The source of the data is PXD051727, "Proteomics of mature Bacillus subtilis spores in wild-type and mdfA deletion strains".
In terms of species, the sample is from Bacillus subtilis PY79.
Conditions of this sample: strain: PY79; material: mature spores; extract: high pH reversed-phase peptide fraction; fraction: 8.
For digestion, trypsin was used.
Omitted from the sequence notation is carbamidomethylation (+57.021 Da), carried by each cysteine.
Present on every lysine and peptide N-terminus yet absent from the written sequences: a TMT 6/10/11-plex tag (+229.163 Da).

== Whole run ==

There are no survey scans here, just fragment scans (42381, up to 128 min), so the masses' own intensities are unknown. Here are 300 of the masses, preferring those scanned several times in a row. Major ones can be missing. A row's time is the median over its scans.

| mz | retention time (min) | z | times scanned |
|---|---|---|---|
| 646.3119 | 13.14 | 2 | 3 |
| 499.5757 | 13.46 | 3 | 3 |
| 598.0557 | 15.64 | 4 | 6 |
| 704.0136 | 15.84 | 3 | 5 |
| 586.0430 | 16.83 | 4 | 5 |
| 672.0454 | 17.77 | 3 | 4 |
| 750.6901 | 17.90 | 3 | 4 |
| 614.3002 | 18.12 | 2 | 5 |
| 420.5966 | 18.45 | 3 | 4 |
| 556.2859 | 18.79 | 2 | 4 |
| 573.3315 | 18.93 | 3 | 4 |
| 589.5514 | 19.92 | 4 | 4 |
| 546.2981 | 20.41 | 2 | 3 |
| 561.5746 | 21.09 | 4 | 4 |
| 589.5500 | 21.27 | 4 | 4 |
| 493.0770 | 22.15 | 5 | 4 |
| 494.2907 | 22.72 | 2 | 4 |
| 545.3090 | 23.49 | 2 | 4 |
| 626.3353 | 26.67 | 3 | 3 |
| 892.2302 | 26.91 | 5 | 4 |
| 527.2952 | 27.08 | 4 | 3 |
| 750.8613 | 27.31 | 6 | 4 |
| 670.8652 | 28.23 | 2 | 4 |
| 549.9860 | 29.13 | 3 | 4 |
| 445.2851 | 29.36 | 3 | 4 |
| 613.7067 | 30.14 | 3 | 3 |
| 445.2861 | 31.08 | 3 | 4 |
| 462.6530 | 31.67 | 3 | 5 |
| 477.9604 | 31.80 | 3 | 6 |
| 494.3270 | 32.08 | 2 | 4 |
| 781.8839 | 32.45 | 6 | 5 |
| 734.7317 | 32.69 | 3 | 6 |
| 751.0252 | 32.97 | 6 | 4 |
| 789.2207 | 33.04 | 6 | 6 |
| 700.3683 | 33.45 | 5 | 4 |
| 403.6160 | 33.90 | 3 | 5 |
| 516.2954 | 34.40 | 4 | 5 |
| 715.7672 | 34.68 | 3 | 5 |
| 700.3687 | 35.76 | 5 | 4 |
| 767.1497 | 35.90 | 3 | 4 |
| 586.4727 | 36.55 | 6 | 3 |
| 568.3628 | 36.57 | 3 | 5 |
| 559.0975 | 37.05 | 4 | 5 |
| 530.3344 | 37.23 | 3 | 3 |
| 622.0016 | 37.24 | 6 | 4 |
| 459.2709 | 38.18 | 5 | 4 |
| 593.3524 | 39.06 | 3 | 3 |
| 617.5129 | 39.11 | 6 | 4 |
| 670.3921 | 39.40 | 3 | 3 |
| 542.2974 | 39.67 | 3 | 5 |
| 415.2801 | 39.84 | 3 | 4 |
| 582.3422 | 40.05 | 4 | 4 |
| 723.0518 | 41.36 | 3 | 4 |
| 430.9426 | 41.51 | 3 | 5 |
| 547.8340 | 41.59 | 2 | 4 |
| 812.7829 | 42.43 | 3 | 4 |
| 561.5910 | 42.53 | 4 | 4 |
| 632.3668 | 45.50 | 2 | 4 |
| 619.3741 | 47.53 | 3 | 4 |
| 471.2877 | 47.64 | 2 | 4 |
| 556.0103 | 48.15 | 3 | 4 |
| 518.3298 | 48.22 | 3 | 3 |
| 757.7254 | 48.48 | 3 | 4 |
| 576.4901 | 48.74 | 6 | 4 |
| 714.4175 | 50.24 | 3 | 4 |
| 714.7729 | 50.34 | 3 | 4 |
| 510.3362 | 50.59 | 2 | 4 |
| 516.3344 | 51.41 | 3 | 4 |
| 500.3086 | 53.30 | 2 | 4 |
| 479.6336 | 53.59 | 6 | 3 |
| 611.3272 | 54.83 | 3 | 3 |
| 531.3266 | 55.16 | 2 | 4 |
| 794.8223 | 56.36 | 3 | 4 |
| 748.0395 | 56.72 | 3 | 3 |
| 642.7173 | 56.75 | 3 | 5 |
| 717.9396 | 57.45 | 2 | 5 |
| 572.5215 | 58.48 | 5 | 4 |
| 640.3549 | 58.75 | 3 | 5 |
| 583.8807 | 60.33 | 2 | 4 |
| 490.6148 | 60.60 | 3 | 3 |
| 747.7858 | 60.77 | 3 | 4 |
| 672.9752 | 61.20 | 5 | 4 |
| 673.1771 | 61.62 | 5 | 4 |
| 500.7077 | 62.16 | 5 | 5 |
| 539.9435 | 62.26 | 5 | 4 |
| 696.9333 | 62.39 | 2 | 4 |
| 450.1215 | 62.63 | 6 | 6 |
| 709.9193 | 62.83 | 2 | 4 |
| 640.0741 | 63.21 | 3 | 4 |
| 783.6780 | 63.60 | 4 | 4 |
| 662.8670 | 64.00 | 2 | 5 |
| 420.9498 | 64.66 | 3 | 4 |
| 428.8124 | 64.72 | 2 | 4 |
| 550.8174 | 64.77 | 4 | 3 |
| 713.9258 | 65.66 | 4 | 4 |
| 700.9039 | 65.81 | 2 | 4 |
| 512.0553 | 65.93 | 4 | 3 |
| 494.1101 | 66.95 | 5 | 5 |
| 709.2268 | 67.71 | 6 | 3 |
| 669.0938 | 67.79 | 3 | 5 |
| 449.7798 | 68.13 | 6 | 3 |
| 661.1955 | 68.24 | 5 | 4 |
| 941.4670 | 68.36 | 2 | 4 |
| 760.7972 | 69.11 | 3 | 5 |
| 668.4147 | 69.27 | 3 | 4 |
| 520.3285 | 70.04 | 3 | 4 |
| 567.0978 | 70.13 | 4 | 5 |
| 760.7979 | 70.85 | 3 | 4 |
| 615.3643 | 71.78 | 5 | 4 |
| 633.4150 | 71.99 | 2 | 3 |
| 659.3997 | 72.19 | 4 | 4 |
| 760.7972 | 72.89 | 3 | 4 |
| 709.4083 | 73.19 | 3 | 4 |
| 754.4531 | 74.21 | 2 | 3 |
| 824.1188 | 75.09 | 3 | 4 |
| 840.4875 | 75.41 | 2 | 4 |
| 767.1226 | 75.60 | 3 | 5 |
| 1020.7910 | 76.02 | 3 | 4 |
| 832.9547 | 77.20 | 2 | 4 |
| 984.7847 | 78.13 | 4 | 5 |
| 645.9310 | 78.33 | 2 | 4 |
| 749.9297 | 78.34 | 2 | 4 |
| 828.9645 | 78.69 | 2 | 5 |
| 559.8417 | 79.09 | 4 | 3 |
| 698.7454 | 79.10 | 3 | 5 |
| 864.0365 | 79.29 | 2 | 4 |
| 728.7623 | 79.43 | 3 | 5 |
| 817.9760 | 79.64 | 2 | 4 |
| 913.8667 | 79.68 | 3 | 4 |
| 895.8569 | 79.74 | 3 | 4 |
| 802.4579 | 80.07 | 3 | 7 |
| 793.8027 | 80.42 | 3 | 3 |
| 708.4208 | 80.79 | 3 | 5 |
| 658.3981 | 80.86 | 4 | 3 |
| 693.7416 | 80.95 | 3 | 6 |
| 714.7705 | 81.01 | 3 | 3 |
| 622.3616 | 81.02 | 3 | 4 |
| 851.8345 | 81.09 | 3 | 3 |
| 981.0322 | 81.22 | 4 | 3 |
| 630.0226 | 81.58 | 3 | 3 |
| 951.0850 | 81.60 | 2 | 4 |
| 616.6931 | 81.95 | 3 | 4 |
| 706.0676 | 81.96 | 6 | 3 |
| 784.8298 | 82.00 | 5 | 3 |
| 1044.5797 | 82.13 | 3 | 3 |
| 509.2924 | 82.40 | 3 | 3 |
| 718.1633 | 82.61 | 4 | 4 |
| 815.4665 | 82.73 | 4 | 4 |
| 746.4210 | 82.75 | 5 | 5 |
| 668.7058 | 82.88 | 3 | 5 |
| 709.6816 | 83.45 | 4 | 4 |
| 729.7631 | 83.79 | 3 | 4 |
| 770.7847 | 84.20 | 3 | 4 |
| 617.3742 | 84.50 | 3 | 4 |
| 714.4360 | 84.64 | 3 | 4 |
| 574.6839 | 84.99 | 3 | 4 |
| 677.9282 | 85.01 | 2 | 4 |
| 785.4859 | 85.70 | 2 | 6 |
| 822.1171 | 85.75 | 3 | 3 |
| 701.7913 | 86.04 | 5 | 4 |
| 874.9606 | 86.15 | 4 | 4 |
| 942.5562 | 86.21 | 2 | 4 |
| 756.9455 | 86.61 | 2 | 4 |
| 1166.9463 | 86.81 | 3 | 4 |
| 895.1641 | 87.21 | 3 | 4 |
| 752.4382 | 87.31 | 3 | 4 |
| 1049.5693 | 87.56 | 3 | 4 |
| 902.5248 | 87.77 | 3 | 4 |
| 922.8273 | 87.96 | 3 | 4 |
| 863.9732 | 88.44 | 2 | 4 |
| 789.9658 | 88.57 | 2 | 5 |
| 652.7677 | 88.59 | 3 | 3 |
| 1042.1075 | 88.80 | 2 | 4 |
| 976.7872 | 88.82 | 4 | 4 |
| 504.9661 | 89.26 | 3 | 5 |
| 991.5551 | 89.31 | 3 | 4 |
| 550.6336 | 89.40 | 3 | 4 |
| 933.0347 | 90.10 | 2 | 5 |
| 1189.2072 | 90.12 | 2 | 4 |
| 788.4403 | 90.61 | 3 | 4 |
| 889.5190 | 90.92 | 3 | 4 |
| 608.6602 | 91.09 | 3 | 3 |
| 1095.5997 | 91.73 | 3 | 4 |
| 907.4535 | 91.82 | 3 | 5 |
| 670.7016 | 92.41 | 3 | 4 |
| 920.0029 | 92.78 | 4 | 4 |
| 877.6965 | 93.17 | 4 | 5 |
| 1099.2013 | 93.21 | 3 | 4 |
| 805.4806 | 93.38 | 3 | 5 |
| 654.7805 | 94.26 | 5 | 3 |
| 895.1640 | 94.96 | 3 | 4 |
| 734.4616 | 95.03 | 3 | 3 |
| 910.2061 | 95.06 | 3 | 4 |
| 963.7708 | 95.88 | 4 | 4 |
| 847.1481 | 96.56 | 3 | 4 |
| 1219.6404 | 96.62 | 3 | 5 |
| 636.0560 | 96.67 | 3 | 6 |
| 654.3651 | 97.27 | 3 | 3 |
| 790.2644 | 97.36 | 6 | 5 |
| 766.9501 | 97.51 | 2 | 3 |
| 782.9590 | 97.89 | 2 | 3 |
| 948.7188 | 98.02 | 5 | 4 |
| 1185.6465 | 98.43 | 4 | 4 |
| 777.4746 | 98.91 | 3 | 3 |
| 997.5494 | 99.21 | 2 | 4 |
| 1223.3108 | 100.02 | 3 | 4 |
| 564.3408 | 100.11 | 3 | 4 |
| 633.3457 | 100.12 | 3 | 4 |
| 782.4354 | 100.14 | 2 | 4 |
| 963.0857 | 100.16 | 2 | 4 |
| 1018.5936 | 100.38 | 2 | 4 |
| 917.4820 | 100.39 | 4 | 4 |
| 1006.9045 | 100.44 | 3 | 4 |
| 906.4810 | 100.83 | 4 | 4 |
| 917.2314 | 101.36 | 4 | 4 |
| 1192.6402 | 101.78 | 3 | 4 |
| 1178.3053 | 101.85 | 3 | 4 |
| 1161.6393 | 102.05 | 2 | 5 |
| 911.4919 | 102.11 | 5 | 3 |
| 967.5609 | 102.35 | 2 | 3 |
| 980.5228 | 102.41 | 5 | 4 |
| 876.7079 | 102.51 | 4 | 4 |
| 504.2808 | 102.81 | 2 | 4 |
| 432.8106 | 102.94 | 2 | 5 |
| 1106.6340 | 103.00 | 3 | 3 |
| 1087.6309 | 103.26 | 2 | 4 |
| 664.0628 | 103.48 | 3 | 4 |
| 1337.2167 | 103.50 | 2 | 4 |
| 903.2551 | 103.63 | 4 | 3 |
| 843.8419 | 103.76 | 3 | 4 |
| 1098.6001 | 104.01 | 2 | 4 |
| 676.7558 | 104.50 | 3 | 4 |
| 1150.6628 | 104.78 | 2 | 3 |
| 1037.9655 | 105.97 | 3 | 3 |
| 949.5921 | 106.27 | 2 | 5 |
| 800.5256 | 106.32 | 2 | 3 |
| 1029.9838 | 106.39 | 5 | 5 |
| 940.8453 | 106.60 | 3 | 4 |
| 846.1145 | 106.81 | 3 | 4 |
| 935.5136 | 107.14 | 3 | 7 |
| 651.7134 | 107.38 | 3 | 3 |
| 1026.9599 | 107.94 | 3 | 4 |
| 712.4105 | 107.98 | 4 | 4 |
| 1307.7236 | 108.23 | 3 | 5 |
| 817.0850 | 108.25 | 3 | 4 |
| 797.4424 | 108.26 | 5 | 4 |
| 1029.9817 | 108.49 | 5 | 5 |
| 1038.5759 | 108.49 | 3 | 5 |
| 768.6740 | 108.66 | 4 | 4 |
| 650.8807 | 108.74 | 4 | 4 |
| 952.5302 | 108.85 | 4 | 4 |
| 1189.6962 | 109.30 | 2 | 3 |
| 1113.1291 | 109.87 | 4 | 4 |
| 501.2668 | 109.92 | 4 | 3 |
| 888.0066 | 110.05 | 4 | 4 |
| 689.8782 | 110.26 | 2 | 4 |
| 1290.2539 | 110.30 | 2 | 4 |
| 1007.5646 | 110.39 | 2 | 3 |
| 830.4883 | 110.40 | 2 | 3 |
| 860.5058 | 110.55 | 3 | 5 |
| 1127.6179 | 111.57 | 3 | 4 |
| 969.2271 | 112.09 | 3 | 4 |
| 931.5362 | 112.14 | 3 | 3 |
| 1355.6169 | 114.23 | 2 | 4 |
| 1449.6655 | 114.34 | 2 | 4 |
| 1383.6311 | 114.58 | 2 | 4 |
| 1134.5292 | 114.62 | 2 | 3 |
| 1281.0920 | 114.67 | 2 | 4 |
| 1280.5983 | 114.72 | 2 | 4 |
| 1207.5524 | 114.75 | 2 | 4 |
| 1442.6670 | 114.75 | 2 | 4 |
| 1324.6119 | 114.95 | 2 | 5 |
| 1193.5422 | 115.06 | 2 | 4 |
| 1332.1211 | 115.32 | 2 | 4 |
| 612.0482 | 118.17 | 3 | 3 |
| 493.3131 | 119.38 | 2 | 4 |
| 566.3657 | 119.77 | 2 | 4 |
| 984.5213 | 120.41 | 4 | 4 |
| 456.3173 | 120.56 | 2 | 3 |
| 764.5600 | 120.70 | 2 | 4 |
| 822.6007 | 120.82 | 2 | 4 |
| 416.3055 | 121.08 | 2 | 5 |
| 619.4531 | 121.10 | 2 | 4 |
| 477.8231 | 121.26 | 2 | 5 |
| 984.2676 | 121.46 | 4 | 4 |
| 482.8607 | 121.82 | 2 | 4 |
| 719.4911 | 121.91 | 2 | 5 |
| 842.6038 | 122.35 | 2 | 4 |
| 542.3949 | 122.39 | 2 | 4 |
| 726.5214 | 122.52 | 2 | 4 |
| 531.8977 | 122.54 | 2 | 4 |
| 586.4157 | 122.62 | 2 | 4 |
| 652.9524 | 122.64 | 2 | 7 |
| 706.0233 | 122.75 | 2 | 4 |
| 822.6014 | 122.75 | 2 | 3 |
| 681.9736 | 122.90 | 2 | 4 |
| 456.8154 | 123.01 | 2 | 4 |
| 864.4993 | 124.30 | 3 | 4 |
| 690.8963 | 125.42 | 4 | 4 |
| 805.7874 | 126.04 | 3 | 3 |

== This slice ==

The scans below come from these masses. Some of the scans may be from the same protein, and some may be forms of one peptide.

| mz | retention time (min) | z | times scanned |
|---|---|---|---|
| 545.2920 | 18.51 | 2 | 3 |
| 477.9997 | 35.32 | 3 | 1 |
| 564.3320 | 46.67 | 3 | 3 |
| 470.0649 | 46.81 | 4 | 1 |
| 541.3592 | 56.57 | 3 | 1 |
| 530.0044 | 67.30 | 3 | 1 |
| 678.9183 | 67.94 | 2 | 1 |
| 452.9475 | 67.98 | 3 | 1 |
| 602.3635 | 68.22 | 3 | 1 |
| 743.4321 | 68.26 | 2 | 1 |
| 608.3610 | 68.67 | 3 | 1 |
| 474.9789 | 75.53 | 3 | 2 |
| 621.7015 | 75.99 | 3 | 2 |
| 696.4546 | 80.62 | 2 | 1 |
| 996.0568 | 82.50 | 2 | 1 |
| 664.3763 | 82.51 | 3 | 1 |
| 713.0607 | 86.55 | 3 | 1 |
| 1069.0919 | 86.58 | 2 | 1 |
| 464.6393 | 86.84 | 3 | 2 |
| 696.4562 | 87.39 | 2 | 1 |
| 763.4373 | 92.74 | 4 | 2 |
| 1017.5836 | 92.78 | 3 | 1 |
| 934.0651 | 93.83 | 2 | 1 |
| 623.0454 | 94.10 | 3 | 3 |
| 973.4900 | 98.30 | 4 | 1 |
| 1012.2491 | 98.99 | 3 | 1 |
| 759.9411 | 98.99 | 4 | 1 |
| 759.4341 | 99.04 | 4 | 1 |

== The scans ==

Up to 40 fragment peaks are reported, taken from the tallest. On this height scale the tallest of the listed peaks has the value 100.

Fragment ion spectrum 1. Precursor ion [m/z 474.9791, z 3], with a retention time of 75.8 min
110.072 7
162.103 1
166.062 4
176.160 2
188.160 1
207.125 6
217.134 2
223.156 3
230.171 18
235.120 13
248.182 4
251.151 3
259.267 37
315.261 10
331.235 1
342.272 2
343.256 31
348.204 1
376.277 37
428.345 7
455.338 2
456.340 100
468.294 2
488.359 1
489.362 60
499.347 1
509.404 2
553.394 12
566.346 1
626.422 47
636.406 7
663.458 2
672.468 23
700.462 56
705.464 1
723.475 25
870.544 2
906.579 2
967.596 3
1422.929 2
Peptide: IIPFPHLK
Confidence: 0.99
Protein: TPR repeat-containing protein YsoA (ysoA, P94569)
Fragment annotation:
456.340: b2
489.362: y2
700.462: b4
626.422: y3
376.277: y1
343.256: b1
723.475: y4
672.468: a4
230.171: tag ion
235.120: internal PH
553.394: b3
315.261: a1
428.345: a2
110.072: immonium H
207.125: internal PH-CO
967.596: y6
251.151: internal HL
223.156: internal HL-CO
870.544: y5
1422.929: precursor
705.464: y4-H2O
348.204: internal PHL

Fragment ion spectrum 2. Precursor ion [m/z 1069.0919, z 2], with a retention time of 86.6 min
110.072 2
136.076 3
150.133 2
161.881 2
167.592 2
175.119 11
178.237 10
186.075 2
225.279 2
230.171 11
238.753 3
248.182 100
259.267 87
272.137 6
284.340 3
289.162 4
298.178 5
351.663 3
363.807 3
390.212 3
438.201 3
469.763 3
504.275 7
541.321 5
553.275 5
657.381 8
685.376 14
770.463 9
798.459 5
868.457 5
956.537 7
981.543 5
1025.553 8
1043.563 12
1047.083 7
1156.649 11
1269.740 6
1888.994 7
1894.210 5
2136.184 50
Peptide: Q(-17.03)ISGSIGTSLITTIYTNR
Confidence: 0.70
Protein: Uncharacterized MFS-type transporter YhcA (yhcA, P54585), if the peptide is right
Fragment annotation:
685.376: b5
1043.563: b9
175.119: y1
230.171: tag ion
1156.649: b10
770.463: a6
1025.553: b9-H2O
657.381: a5
956.537: b8
272.137: y2-NH3
1269.740: b11
553.275: y4
981.543: y8
868.457: y7
541.321: b3
798.459: b6
289.162: y2
390.212: y3
136.076: immonium Y

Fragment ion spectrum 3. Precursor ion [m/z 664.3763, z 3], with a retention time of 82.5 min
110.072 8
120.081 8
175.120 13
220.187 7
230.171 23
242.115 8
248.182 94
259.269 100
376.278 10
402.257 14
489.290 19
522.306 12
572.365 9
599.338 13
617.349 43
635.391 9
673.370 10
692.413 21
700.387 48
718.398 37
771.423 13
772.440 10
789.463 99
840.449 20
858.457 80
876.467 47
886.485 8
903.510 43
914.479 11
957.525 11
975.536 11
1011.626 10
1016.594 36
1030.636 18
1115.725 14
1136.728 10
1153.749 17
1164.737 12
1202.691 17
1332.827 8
Peptide: TASQTASVLNPGLSLFR
Confidence: 0.99
Protein: Uncharacterized protein YtlQ (ytlQ, O34471)
Fragment annotation:
789.463: y7
858.457: b7-H2O
700.387: b5-H2O
876.467: b7
903.510: y8
617.349: b4
718.398: b5
1016.594: y9
230.171: tag ion
692.413: y6
489.290: b3
1202.691: y11
402.257: b2
599.338: b4-H2O
771.423: b6-H2O
175.120: y1
522.306: y4
975.536: b8
957.525: b8-H2O
772.440: y7-NH3
635.391: y5
120.081: immonium F
886.485: y8-NH3

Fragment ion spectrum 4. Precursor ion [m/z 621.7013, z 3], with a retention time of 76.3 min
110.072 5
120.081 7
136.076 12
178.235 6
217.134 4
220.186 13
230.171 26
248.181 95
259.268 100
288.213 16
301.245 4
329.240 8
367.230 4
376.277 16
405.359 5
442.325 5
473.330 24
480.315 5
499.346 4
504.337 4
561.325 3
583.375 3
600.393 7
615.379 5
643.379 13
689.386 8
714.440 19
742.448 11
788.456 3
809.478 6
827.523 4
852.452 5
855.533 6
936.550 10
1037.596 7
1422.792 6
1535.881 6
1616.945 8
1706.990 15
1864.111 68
Peptide: HLYVLYPFQPK
Confidence: 0.99
Protein: TPR repeat-containing protein YsoA (ysoA, P94569)
Fragment annotation:
230.171: tag ion
473.330: y2
376.277: y1
643.379: b3
136.076: immonium Y
742.448: b4
120.081: immonium F
855.533: b5
615.379: a3
480.315: b2
110.072: immonium H
367.230: b1
583.375: y3-H2O

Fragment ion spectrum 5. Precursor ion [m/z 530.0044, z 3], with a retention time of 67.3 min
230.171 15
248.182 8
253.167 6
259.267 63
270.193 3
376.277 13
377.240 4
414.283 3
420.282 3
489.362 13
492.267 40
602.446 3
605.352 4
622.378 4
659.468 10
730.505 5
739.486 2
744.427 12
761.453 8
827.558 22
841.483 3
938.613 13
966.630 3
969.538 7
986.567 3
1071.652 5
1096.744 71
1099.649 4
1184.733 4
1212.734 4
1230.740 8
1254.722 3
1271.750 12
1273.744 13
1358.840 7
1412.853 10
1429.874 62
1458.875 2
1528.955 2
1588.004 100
Peptide: FDLRPAGIIK
Confidence: 0.99
Protein: S-adenosylmethionine synthase (metK, P54419)
Fragment annotation:
1588.004: precursor
1096.744: y8
492.267: b2
827.558: y6
230.171: tag ion
489.362: y2
376.277: y1
744.427: b4-NH3
659.468: y4
761.453: b4
969.538: b7-NH3
730.505: y5
1071.652: a8
1184.733: a9
605.352: b3
1099.649: b8
377.240: b1
1212.734: b9
841.483: b5-NH3
602.446: y3
966.630: y7-NH3
270.193: internal LR
986.567: b7
414.283: y6^2+

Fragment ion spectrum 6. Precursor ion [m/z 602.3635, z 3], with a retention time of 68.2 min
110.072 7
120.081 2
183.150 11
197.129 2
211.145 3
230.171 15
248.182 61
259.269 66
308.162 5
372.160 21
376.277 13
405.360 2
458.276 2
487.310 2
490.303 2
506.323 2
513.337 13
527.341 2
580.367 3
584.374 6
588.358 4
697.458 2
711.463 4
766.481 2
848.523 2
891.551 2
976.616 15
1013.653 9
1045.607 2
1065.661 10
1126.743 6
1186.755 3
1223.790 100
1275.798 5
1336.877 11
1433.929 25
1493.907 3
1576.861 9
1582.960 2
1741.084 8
Peptide: ELM(+15.99)PLPIS(-18.01)LAHK
Confidence: 0.40
Protein: S-adenosylmethionine synthase (metK, P54419), if the peptide is right
Fragment annotation:
976.616: y7
230.171: tag ion
513.337: y2
376.277: y1
110.072: immonium H
584.374: y3
1186.755: y9
697.458: y4
766.481: y5

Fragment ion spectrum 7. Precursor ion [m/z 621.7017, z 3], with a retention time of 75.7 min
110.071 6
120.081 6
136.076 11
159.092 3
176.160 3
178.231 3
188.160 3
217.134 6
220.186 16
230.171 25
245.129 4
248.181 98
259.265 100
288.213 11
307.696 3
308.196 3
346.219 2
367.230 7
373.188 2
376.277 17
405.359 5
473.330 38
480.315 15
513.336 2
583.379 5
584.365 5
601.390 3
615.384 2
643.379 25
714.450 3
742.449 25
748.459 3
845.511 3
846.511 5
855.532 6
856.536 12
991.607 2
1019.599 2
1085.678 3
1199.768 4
Same precursor as scan 4. Recurring here: scan 4's b1, b2, b3, b4, b5, y1 and y2.
Peptide: HLYVLYPFQPK
Confidence: 0.99
Protein: TPR repeat-containing protein YsoA (ysoA, P94569)
Fragment annotation:
473.330: y2
643.379: b3
230.171: tag ion
742.449: b4
376.277: y1
480.315: b2
136.076: immonium Y
367.230: b1
110.071: immonium H
855.532: b5
120.081: immonium F
584.365: y3-NH3
583.379: y3-H2O
714.450: a4
748.459: y4
601.390: y3
845.511: y5
615.384: a3
373.188: internal PFQ

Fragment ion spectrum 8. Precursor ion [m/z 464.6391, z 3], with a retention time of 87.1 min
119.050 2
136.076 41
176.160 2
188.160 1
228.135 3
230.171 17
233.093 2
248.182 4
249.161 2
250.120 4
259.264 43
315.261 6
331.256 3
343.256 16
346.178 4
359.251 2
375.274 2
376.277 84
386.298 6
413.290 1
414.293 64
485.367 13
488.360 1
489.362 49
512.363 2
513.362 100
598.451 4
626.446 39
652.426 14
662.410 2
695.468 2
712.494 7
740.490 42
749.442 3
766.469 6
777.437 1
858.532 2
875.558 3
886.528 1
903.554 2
Peptide: LAVLNYLK
Confidence: 0.99
Protein: L-cystine-binding protein TcyA (tcyA, P42199)
Fragment annotation:
513.362: b3
376.277: y1
414.293: b2
489.362: y2
740.490: b5
136.076: immonium Y
626.446: b4
230.171: tag ion
343.256: b1
652.426: y3
485.367: a3
712.494: a5
315.261: a1
386.298: a2
766.469: y4
598.451: a4
749.442: y4-NH3
875.558: a6
228.135: internal LN
903.554: b6
359.251: y1-NH3
886.528: b6-NH3

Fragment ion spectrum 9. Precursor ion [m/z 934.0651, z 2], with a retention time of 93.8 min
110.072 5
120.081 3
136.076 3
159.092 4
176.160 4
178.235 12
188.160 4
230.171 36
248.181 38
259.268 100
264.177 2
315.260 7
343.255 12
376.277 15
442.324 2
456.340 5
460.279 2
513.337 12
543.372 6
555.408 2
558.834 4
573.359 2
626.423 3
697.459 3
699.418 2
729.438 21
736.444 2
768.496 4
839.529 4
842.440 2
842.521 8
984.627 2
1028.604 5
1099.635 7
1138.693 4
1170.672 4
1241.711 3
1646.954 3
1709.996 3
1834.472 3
Peptide: LLSADLWAAALHK
Confidence: 0.99
Protein: TPR repeat-containing protein YsoA (ysoA, P94569)
Fragment annotation:
230.171: tag ion
729.438: b5
376.277: y1
513.337: y2
343.255: b1
842.521: b6
1099.635: b8
315.260: a1
543.372: b3
110.072: immonium H
456.340: b2
1028.604: b7
839.529: y6
768.496: y5
159.092: immonium W
1170.672: b9
1138.693: y8
697.459: y4
626.423: y3
1241.711: b10

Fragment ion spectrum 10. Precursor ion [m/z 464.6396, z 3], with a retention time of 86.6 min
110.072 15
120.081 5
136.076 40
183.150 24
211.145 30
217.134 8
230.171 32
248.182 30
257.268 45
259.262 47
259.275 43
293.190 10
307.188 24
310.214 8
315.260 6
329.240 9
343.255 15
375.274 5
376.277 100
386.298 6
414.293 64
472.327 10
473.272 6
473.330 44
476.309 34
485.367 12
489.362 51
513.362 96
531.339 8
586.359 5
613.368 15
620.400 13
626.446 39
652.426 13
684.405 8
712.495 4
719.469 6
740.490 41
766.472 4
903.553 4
The same precursor as scan 8. The peaks in common include scan 8's b3, b4, b5, b6, y1, y2, y3 and y4.
Peptide: LAVLNYLK
Confidence: 0.99
Protein: L-cystine-binding protein TcyA (tcyA, P42199)
Fragment annotation:
376.277: y1
513.362: b3
414.293: b2
489.362: y2
740.490: b5
136.076: immonium Y
626.446: b4
230.171: tag ion
343.255: b1
652.426: y3
485.367: a3
386.298: a2
315.260: a1
766.472: y4
903.553: b6
712.495: a5

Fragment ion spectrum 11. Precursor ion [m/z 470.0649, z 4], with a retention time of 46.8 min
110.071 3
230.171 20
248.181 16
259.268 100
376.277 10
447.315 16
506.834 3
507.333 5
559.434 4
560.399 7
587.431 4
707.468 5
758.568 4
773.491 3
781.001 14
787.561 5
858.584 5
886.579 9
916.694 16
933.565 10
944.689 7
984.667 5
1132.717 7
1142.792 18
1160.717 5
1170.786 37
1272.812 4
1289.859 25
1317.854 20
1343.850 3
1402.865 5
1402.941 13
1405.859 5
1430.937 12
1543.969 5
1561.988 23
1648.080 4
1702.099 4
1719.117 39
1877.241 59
Peptide: KKPEFLAK
Confidence: 0.99
Protein: ATP-dependent RNA helicase DbpA (dbpA, P42305)
Fragment annotation:
1877.241: precursor
1170.786: b4
1289.859: a5
230.171: tag ion
1317.854: b5
1142.792: a4
447.315: y2
916.694: a2
1402.941: a6
1430.937: b6
933.565: y6
376.277: y1
560.399: y3
944.689: b2
707.468: y4
587.431: b1
559.434: a1
1272.812: y7-H2O

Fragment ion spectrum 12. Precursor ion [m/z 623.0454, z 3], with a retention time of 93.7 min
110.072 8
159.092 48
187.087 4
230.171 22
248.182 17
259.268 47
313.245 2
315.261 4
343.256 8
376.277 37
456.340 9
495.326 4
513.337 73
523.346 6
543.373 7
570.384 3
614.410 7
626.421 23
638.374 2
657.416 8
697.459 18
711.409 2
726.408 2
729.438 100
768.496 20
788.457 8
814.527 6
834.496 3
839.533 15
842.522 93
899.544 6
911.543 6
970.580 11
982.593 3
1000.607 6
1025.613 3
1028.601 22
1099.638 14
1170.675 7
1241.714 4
Same neutral mass as scan 9, at another charge and at about the same time. The peaks in common include that scan's b9, b10, y1, y2, y3, y4, y5 and y6.
Peptide: LLSADLWAAALHK
Confidence: 0.99
Protein: TPR repeat-containing protein YsoA (ysoA, P94569)
Fragment annotation:
729.438: b5
842.522: b6
513.337: y2
159.092: immonium W
376.277: y1
626.421: y3
1028.601: b7
230.171: tag ion
768.496: y5
697.459: y4
839.533: y6
1099.638: b8
456.340: b2
110.072: immonium H
343.256: b1
543.373: b3
1170.675: b9
614.410: b4
1000.607: a7
814.527: a6
1241.714: b10
315.261: a1
495.326: y2-H2O
1025.613: y7

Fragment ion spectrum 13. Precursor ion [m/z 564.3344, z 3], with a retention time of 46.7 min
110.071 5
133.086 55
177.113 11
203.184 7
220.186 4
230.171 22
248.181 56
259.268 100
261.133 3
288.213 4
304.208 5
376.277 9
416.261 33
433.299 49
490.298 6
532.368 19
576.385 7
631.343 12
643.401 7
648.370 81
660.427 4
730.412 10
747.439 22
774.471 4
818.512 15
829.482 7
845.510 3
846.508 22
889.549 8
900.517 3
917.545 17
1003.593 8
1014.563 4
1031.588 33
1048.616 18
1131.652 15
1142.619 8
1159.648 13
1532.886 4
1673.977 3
Peptide: RFDVVANQVGK
Confidence: 0.90
Protein: L-cystine-binding protein TcyA (tcyA, P42199)
Fragment annotation:
648.370: b3
433.299: y2
1031.588: b7
230.171: tag ion
846.508: b5
747.439: b4
532.368: y3
917.545: b6
1131.652: a8
818.512: a5
1159.648: b8
631.343: b3-NH3
730.412: b4-NH3
376.277: y1
889.549: a6
1142.619: b8-NH3
1003.593: a7
643.401: y4-NH3
829.482: b5-NH3
1014.563: b7-NH3
660.427: y4
774.471: y5
845.510: y6
900.517: b6-NH3

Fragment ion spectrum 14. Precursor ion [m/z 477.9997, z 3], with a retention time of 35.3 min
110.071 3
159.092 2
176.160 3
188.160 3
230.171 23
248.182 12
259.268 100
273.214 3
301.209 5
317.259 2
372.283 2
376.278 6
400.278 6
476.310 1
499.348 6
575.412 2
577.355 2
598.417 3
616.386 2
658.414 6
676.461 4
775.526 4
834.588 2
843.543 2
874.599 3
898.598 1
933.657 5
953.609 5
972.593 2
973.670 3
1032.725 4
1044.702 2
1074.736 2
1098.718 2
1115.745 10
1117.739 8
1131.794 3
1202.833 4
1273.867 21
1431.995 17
Peptide: AVVVTKK
Confidence: 0.99
Protein: L-cystine-binding protein TcyA (tcyA, P42199)
Fragment annotation:
230.171: tag ion
1431.995: precursor
376.278: y1
400.278: b2
499.348: b3
301.209: b1
933.657: y4
1032.725: y5
1131.794: y6
598.417: b4
273.214: a1
834.588: y3
372.283: a2

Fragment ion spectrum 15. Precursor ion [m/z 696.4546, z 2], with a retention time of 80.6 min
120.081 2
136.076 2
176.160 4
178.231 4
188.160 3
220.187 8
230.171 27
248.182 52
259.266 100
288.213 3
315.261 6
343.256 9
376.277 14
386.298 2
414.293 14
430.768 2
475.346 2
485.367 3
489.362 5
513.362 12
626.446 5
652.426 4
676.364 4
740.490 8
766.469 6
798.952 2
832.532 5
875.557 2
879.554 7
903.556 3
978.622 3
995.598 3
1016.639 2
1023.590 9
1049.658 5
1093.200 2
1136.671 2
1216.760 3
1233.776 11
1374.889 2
Same neutral mass as scan 8, at another charge, but 6 min earlier. The peaks in common include scan 8's b3, b4, b5, b6, y1, y2, y3 and y4.
Peptide: LAVLNYLK
Confidence: 0.99
Protein: L-cystine-binding protein TcyA (tcyA, P42199)
Fragment annotation:
230.171: tag ion
414.293: b2
376.277: y1
513.362: b3
343.256: b1
740.490: b5
879.554: y5
766.469: y4
315.261: a1
626.446: b4
1049.658: y7
489.362: y2
652.426: y3
978.622: y6
903.556: b6
485.367: a3
1016.639: b7
386.298: a2
136.076: immonium Y
875.557: a6

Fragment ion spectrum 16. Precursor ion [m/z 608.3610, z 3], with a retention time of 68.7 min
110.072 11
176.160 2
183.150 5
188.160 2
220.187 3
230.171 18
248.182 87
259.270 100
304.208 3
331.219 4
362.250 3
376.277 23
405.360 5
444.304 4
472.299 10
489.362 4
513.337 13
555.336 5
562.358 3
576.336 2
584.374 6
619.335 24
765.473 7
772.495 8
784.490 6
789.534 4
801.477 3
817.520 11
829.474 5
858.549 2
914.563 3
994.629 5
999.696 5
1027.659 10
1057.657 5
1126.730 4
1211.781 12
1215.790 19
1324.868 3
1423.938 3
Peptide: ELM(+15.99)PLPISLAHK
Confidence: 0.90
Protein: S-adenosylmethionine synthase (metK, P54419)
Fragment annotation:
619.335: b3
376.277: y1
230.171: tag ion
513.337: y2
110.072: immonium H
472.299: b2
765.473: b5-CH4SO
584.374: y3
784.490: y5
555.336: b3-CH4SO
994.629: y7
829.474: b5
331.219: a1
444.304: a2
801.477: a5

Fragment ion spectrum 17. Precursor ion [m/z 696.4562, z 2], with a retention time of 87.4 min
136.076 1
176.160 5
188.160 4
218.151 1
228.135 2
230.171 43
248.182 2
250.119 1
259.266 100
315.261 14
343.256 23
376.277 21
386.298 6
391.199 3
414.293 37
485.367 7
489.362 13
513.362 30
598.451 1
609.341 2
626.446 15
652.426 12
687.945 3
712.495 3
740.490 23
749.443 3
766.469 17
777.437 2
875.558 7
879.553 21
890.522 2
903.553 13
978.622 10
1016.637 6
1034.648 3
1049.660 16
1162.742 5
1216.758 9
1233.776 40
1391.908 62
The same neutral mass as scan 10, in a different charge state. Shared peaks include that scan's b3, b4, b5, b6, y1, y2, y3 and y4.
Peptide: LAVLNYLK
Confidence: 0.99
Protein: L-cystine-binding protein TcyA (tcyA, P42199)
Fragment annotation:
1391.908: precursor
230.171: tag ion
414.293: b2
513.362: b3
740.490: b5
343.256: b1
376.277: y1
879.553: y5
766.469: y4
1049.660: y7
626.446: b4
315.261: a1
489.362: y2
903.553: b6
652.426: y3
978.622: y6
485.367: a3
875.558: a6
1016.637: b7
386.298: a2
687.945: precursor-NH3^2+
712.495: a5
749.443: y4-NH3
391.199: internal LNY
228.135: internal LN
598.451: a4
136.076: immonium Y

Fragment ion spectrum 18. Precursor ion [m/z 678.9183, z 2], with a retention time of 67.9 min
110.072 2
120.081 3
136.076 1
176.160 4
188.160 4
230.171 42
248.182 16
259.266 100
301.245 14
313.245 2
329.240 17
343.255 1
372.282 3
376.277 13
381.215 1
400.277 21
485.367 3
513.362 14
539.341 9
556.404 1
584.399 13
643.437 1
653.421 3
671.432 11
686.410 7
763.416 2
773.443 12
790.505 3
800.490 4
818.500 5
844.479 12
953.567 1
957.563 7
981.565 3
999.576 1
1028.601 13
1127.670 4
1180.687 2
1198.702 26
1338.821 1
Peptide: VALASFYK
Confidence: 0.99
Protein: Uncharacterized protein YtlQ (ytlQ, O34471)
Fragment annotation:
230.171: tag ion
400.277: b2
329.240: b1
513.362: b3
301.245: a1
584.399: b4
1028.601: y7
376.277: y1
773.443: y4
844.479: y5
671.432: b5
539.341: y2
686.410: y3
957.563: y6
818.500: b6
800.490: b6-H2O
372.282: a2
485.367: a3
790.505: a6
653.421: b5-H2O
120.081: immonium F
981.565: b7
953.567: a7
556.404: a4
643.437: a5
136.076: immonium Y

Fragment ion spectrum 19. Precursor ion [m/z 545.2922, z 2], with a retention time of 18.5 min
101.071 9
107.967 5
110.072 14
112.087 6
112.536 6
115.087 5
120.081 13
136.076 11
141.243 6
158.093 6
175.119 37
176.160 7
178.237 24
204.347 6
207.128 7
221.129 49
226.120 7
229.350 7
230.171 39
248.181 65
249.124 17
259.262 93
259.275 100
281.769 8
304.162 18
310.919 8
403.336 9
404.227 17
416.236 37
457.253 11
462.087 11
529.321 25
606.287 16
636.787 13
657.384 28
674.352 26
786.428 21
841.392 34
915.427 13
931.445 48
Peptide: ADIQEER
Confidence: 0.98
Protein: Uncharacterized protein YtlQ (ytlQ, O34471)
Fragment annotation:
230.171: tag ion
175.119: y1
416.236: b2
657.384: b4
674.352: y5
529.321: b3
786.428: b5
304.162: y2
101.071: immonium Q
112.087: immonium R-NH3
158.093: y1-NH3

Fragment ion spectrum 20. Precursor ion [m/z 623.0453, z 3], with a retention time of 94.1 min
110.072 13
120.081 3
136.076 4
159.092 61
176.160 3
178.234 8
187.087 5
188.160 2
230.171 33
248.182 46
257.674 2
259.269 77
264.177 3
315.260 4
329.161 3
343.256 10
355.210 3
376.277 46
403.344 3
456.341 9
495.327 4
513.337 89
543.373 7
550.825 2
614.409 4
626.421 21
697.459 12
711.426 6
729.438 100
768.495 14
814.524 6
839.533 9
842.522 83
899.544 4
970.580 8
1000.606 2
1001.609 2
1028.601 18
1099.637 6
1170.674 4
Same precursor as scan 12 and at about the same time. The peaks in common include that scan's b8, b9, y1, y2, y3, y4, y5 and y6.
Peptide: LLSADLWAAALHK
Confidence: 0.99
Protein: TPR repeat-containing protein YsoA (ysoA, P94569)
Fragment annotation:
729.438: b5
513.337: y2
842.522: b6
159.092: immonium W
376.277: y1
230.171: tag ion
626.421: y3
1028.601: b7
768.495: y5
110.072: immonium H
697.459: y4
343.256: b1
839.533: y6
456.341: b2
543.373: b3
814.524: a6
711.426: b5-H2O
1099.637: b8
614.409: b4
1170.674: b9
315.260: a1
495.327: y2-H2O
329.161: internal WAA
1001.609: a7 13C
1000.606: a7

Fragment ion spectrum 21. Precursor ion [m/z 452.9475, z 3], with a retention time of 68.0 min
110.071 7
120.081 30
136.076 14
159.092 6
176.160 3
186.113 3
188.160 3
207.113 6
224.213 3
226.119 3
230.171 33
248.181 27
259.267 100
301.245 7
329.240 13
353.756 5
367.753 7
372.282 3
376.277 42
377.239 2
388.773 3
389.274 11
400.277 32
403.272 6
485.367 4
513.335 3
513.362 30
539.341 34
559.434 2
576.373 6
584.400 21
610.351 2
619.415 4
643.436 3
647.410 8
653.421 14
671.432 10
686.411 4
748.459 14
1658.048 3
Same neutral mass as scan 18, at another charge and at about the same time. The peaks in common include scan 18's b1, b2, b3, b4, b5, y1, y2 and y3.
Peptide: VALASFYK
Confidence: 0.99
Protein: Uncharacterized protein YtlQ (ytlQ, O34471)
Fragment annotation:
376.277: y1
539.341: y2
230.171: tag ion
400.277: b2
120.081: immonium F
513.362: b3
584.400: b4
136.076: immonium Y
653.421: b5-H2O
329.240: b1
671.432: b5
301.245: a1
485.367: a3
686.411: y3
372.282: a2
643.436: a5

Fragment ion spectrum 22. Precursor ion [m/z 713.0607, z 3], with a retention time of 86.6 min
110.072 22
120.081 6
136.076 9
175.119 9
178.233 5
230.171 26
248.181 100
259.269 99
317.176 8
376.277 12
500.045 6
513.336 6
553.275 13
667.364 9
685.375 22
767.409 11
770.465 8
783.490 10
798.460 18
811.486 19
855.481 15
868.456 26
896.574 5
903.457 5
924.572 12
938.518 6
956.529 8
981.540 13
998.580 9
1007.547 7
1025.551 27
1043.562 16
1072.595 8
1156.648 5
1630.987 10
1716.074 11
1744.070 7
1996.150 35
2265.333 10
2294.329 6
Peptide: Q(-17.03)ISGSIGTSLITTIYTNR
Confidence: 0.70
Protein: Uncharacterized MFS-type transporter YhcA (yhcA, P54585), if the peptide is right
Fragment annotation:
1025.551: b9-H2O
230.171: tag ion
868.456: y7
685.375: b5
798.460: b6
1043.562: b9
855.481: b7
981.540: y8
553.275: y4
767.409: y6
175.119: y1
667.364: b5-H2O
136.076: immonium Y
770.465: a6
956.529: b8
938.518: b8-H2O
1156.648: b10

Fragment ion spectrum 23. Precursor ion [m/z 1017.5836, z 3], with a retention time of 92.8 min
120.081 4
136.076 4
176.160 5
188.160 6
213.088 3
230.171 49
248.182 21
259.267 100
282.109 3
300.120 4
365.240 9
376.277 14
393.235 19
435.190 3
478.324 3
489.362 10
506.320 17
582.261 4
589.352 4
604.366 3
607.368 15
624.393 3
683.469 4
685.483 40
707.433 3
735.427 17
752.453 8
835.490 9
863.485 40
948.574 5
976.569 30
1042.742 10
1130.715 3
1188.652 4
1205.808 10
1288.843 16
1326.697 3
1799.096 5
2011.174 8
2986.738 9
Peptide: YLTQQLPDSYFIM(+15.99)YKPVLK
Confidence: 0.99
Protein: Uncharacterized protein YtlQ (ytlQ, O34471)
Fragment annotation:
230.171: tag ion
685.483: y4
863.485: b5
976.569: b6
393.235: b1
506.320: b2
735.427: b4
1288.843: y7-CH4SO
607.368: b3
376.277: y1
1205.808: y6
489.362: y2
1042.742: y5
365.240: a1
835.490: a5
2011.174: y13-CH4SO
948.574: a6
1799.096: y11-CH4SO
300.120: internal PDS
120.081: immonium F
136.076: immonium Y
1188.652: b8
589.352: b3-H2O
707.433: a4
478.324: a2
282.109: internal PDS-H2O
213.088: internal PD

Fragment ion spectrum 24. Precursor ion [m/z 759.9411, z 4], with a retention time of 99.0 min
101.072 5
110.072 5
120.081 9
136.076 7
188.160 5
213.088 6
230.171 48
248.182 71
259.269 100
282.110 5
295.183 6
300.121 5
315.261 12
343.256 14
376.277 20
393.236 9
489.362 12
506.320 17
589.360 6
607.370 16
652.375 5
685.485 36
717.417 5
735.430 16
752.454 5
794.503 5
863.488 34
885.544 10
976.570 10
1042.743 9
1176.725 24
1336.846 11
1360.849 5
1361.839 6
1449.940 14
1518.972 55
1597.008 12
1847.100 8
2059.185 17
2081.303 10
Peptide: YLTQQLPDSYFIMYKPVLK via the M+2 peak
Confidence: 0.99
Protein: Uncharacterized protein YtlQ (ytlQ, O34471)
Fragment annotation:
230.171: tag ion
685.485: y4
863.488: b5
376.277: y1
2059.185: y13
506.320: b2
607.370: b3
735.430: b4
1449.940: y8
489.362: y2
1597.008: y9
1336.846: y7
976.570: b6
120.081: immonium F
1042.743: y5
393.236: b1
1847.100: y11
136.076: immonium Y
589.360: b3-H2O
282.110: internal PDS-H2O
101.072: immonium Q
652.375: internal MYK
300.121: internal PDS
717.417: b4-H2O

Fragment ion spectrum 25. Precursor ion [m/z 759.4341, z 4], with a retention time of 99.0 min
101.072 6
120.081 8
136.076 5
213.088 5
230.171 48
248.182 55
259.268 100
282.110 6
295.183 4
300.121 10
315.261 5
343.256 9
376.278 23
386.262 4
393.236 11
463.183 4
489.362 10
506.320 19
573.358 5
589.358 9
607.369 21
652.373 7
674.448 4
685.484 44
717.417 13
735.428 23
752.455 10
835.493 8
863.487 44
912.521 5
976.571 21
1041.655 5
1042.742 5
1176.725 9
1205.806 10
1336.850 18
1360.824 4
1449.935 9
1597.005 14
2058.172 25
Against scan 23, the neutral mass is about 16.02 Da lighter. Shared peaks include scan 23's b4, b5, b6, y1, y2, y4, y5 and y6.
Peptide: YLTQQLPDSYFIMYKPVLK
Confidence: 0.99
Protein: Uncharacterized protein YtlQ (ytlQ, O34471)
Fragment annotation:
230.171: tag ion
863.487: b5
685.484: y4
376.278: y1
735.428: b4
607.369: b3
976.571: b6
506.320: b2
1336.850: y7
1597.005: y9
717.417: b4-H2O
393.236: b1
1205.806: y6
489.362: y2
300.121: internal PDS
589.358: b3-H2O
1449.935: y8
120.081: immonium F
835.493: a5
652.373: internal MYK
282.110: internal PDS-H2O
101.072: immonium Q
213.088: internal PD
136.076: immonium Y
1042.742: y5
463.183: internal PDSY

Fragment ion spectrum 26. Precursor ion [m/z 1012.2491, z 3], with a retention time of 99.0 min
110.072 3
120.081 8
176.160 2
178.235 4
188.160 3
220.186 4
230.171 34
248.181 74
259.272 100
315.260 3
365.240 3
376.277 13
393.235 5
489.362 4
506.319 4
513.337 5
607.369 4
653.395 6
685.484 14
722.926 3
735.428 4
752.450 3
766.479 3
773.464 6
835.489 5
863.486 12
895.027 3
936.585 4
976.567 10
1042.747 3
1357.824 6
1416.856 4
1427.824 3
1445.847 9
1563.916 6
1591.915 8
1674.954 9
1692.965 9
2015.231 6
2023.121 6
The same neutral mass as scan 25, at another charge and at about the same time. Recurring here: scan 25's b3, b4, b5, b6, y1, y2, y4 and y5.
Peptide: YLTQQLPDSYFIMYKPVLK
Confidence: 0.99
Protein: Uncharacterized protein YtlQ (ytlQ, O34471)
Fragment annotation:
230.171: tag ion
685.484: y4
376.277: y1
863.486: b5
976.567: b6
120.081: immonium F
393.235: b1
835.489: a5
506.319: b2
735.428: b4
489.362: y2
607.369: b3
365.240: a1
1042.747: y5

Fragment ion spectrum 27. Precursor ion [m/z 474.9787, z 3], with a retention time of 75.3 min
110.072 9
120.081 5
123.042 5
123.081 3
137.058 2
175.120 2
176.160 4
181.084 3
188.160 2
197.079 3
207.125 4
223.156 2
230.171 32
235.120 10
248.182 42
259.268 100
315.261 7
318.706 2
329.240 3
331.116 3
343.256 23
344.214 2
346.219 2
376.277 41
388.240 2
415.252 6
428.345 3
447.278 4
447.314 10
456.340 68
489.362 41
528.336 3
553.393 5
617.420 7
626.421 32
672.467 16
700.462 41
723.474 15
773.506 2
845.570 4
Same precursor as scan 1. Shared peaks include that scan's b1, b2, b3, b4, y1, y2, y3 and y4.
Peptide: IIPFPHLK
Confidence: 0.99
Protein: TPR repeat-containing protein YsoA (ysoA, P94569)
Fragment annotation:
456.340: b2
376.277: y1
489.362: y2
700.462: b4
230.171: tag ion
626.421: y3
343.256: b1
672.467: a4
723.474: y4
235.120: internal PH
110.072: immonium H
315.261: a1
120.081: immonium F
553.393: b3
207.125: internal PH-CO
428.345: a2

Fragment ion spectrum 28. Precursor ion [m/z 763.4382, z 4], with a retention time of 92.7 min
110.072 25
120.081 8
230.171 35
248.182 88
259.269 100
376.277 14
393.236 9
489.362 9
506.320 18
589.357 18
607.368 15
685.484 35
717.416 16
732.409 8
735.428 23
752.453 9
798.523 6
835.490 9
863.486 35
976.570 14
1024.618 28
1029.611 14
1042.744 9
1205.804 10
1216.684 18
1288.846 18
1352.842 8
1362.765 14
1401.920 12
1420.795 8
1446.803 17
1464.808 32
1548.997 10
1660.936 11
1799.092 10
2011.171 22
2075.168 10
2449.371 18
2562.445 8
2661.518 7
The same neutral mass as scan 23, at another charge and at about the same time. Shared peaks include that scan's b4, b5, b6, y1, y2, y4, y5 and y6.
Peptide: YLTQQLPDSYFIM(+15.99)YKPVLK
Confidence: 0.99
Protein: Uncharacterized protein YtlQ (ytlQ, O34471)
Fragment annotation:
863.486: b5
230.171: tag ion
685.484: y4
735.428: b4
2011.171: y13-CH4SO
589.357: b3-H2O
506.320: b2
1288.846: y7-CH4SO
717.416: b4-H2O
607.368: b3
976.570: b6
376.277: y1
1401.920: y8-CH4SO
1799.092: y11-CH4SO
1205.804: y6
1548.997: y9-CH4SO
2075.168: y13
393.236: b1
1042.744: y5
835.490: a5
489.362: y2
1352.842: y7
120.081: immonium F

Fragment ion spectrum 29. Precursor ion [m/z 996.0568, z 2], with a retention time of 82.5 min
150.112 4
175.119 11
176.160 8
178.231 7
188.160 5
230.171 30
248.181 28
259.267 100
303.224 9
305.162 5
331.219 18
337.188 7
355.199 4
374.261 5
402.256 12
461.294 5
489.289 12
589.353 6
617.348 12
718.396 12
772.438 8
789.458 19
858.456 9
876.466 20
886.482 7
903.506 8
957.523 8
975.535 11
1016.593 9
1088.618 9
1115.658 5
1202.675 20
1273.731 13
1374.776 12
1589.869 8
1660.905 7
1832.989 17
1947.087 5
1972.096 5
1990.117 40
The same neutral mass as scan 3, in a different charge state and at about the same time. Shared peaks include that scan's b4, b5, b7, b8, y1, y7, y8 and y9.
Peptide: TASQTASVLNPGLSLFR
Confidence: 0.99
Protein: Uncharacterized protein YtlQ (ytlQ, O34471)
Fragment annotation:
230.171: tag ion
876.466: b7
789.458: y7
331.219: b1
1273.731: y12
489.289: b3
402.256: b2
718.396: b5
1374.776: y13
617.348: b4
175.119: y1
975.535: b8
303.224: a1
1088.618: b9
858.456: b7-H2O
1016.593: y9
957.523: b8-H2O
772.438: y7-NH3
903.506: y8
1589.869: y15
1660.905: y16
886.482: y8-NH3
589.353: a4
374.261: a2
1115.658: y10
305.162: y2-NH3
461.294: a3
355.199: internal PGLS

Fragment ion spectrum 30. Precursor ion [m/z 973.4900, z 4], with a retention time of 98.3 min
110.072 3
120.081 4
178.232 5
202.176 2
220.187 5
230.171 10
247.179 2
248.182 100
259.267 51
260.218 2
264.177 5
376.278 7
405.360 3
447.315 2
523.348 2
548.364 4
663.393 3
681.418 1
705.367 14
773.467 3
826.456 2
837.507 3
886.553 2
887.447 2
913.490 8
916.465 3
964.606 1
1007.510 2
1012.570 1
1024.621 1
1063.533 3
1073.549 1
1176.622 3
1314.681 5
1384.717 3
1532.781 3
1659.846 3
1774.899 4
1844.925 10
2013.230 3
Peptide: TSTADPNFLHAFQNAVSNLM(+15.99)VNM(+15.99)NVSYDTAK
Confidence: 0.90
Protein: Uncharacterized MFS-type transporter YhcA (yhcA, P54585)
Fragment annotation:
705.367: b5
1844.925: b15
230.171: tag ion
913.490: y6
376.278: y1
548.364: y3
120.081: immonium F
663.393: y4
1063.533: b8
110.072: immonium H
916.465: b7
1176.622: b9
1659.846: b13
1384.717: b11
887.447: b14^2+
447.315: y2
826.456: y5
1007.510: b17-NH3^2+

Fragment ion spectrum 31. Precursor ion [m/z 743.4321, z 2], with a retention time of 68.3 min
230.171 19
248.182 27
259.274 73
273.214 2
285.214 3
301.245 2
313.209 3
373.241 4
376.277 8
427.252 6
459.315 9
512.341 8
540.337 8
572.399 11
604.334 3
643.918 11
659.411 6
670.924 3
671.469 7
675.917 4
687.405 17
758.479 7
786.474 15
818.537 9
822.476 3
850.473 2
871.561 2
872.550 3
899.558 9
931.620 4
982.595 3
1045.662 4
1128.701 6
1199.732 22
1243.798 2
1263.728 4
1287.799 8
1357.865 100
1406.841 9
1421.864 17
Peptide: M(+15.99)NLFVLM(+15.99)K
Confidence: 0.90
Protein: Electron transfer flavoprotein subunit beta (etfB, P94550)
Fragment annotation:
230.171: tag ion
687.405: b4-CH4SO
786.474: b5-CH4SO
572.399: y3-CH4SO
459.315: y2-CH4SO
818.537: y5-CH4SO
899.558: b6-CH4SO
540.337: b3-CH4SO
376.277: y1
671.469: y4-CH4SO
427.252: b2-CH4SO
1045.662: y7-CH4SO
931.620: y6-CH4SO
604.334: b3
822.476: a5
850.473: b5

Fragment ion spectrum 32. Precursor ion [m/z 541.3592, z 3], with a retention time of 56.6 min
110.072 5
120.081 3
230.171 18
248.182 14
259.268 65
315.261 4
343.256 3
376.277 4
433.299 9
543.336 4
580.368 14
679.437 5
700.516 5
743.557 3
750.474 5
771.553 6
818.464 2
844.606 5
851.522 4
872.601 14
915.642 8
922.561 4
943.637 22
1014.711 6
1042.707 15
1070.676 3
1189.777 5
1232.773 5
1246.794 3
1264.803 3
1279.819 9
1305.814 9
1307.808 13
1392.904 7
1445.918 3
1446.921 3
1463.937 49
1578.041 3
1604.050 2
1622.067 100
Peptide: IKATAVFGK
Confidence: 0.99
Protein: ATP-dependent RNA helicase DbpA (dbpA, P42305)
Fragment annotation:
1622.067: precursor
943.637: b5
230.171: tag ion
1042.707: b6
580.368: y3
872.601: b4
1279.819: y8
433.299: y2
915.642: a5
1014.711: a6
771.553: b3
679.437: y4
750.474: y5
844.606: a4
1189.777: b7
700.516: b2
922.561: y7
315.261: a1
376.277: y1
851.522: y6
343.256: b1
120.081: immonium F
743.557: a3
1246.794: b8

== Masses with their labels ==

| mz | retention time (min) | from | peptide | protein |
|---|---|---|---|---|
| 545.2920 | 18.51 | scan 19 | ADIQEER | ytlQ |
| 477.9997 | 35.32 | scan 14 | AVVVTKK | tcyA |
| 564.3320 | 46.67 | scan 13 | RFDVVANQVGK | tcyA |
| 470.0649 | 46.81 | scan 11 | KKPEFLAK | dbpA |
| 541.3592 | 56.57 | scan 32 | IKATAVFGK | dbpA |
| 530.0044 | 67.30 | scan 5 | FDLRPAGIIK | metK |
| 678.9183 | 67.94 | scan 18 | VALASFYK | ytlQ |
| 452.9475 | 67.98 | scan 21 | VALASFYK | ytlQ |
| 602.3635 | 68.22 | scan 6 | ELM(+15.99)PLPIS(-18.01)LAHK (only a guess) | metK, if the peptide is right |
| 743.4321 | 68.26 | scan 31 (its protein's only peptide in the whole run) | M(+15.99)NLFVLM(+15.99)K | etfB (rests on one peptide) |
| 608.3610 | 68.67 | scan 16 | ELM(+15.99)PLPISLAHK | metK |
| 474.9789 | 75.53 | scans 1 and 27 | IIPFPHLK | ysoA |
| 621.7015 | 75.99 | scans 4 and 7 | HLYVLYPFQPK | ysoA |
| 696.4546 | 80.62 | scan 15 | LAVLNYLK | tcyA |
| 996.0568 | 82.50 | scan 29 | TASQTASVLNPGLSLFR | ytlQ |
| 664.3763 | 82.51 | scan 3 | TASQTASVLNPGLSLFR | ytlQ |
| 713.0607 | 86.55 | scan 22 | Q(-17.03)ISGSIGTSLITTIYTNR (uncertain) | yhcA, if the peptide is right |
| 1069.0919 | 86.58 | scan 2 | Q(-17.03)ISGSIGTSLITTIYTNR (uncertain) | yhcA, if the peptide is right |
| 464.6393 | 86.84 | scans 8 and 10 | LAVLNYLK | tcyA |
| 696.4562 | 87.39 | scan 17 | LAVLNYLK | tcyA |
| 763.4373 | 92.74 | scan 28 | YLTQQLPDSYFIM(+15.99)YKPVLK | ytlQ |
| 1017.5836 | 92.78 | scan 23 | YLTQQLPDSYFIM(+15.99)YKPVLK | ytlQ |
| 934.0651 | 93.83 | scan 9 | LLSADLWAAALHK | ysoA |
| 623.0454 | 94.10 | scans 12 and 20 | LLSADLWAAALHK | ysoA |
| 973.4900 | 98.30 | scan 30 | TSTADPNFLHAFQNAVSNLM(+15.99)VNM(+15.99)NVSYDTAK | yhcA |
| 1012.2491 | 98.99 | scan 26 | YLTQQLPDSYFIMYKPVLK | ytlQ |
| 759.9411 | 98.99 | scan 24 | YLTQQLPDSYFIMYKPVLK via the M+2 peak | ytlQ |
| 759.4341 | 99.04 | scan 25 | YLTQQLPDSYFIMYKPVLK | ytlQ |

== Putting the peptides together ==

- Scans 1, 4, 7, 9, 12, 20 and 27: 3 peptides of TPR repeat-containing protein YsoA (ysoA, P94569). These scans cover residues 10-17 and 269-292 of its 334 residues.
- Scans 3, 18, 19, 21, 23, 24, 25, 26, 28 and 29: 4 peptides of Uncharacterized protein YtlQ (ytlQ, O34471). These scans cover residues 74-80, 99-106, 139-157 and 201-217 of its 304 residues.
- Scans 5 and 16: 2 peptides of S-adenosylmethionine synthase (metK, P54419). These scans cover residues 146-157 and 348-357 of its 400 residues. Scan 6 may belong here too.
- Scans 8, 10, 13, 14, 15 and 17: 3 peptides of L-cystine-binding protein TcyA (tcyA, P42199). These scans cover residues 105-115, 133-139 and 200-207 of its 268 residues.
- Scans 11 and 32: 2 peptides of ATP-dependent RNA helicase DbpA (dbpA, P42305). These scans cover residues 99-107 and 377-384 of its 479 residues.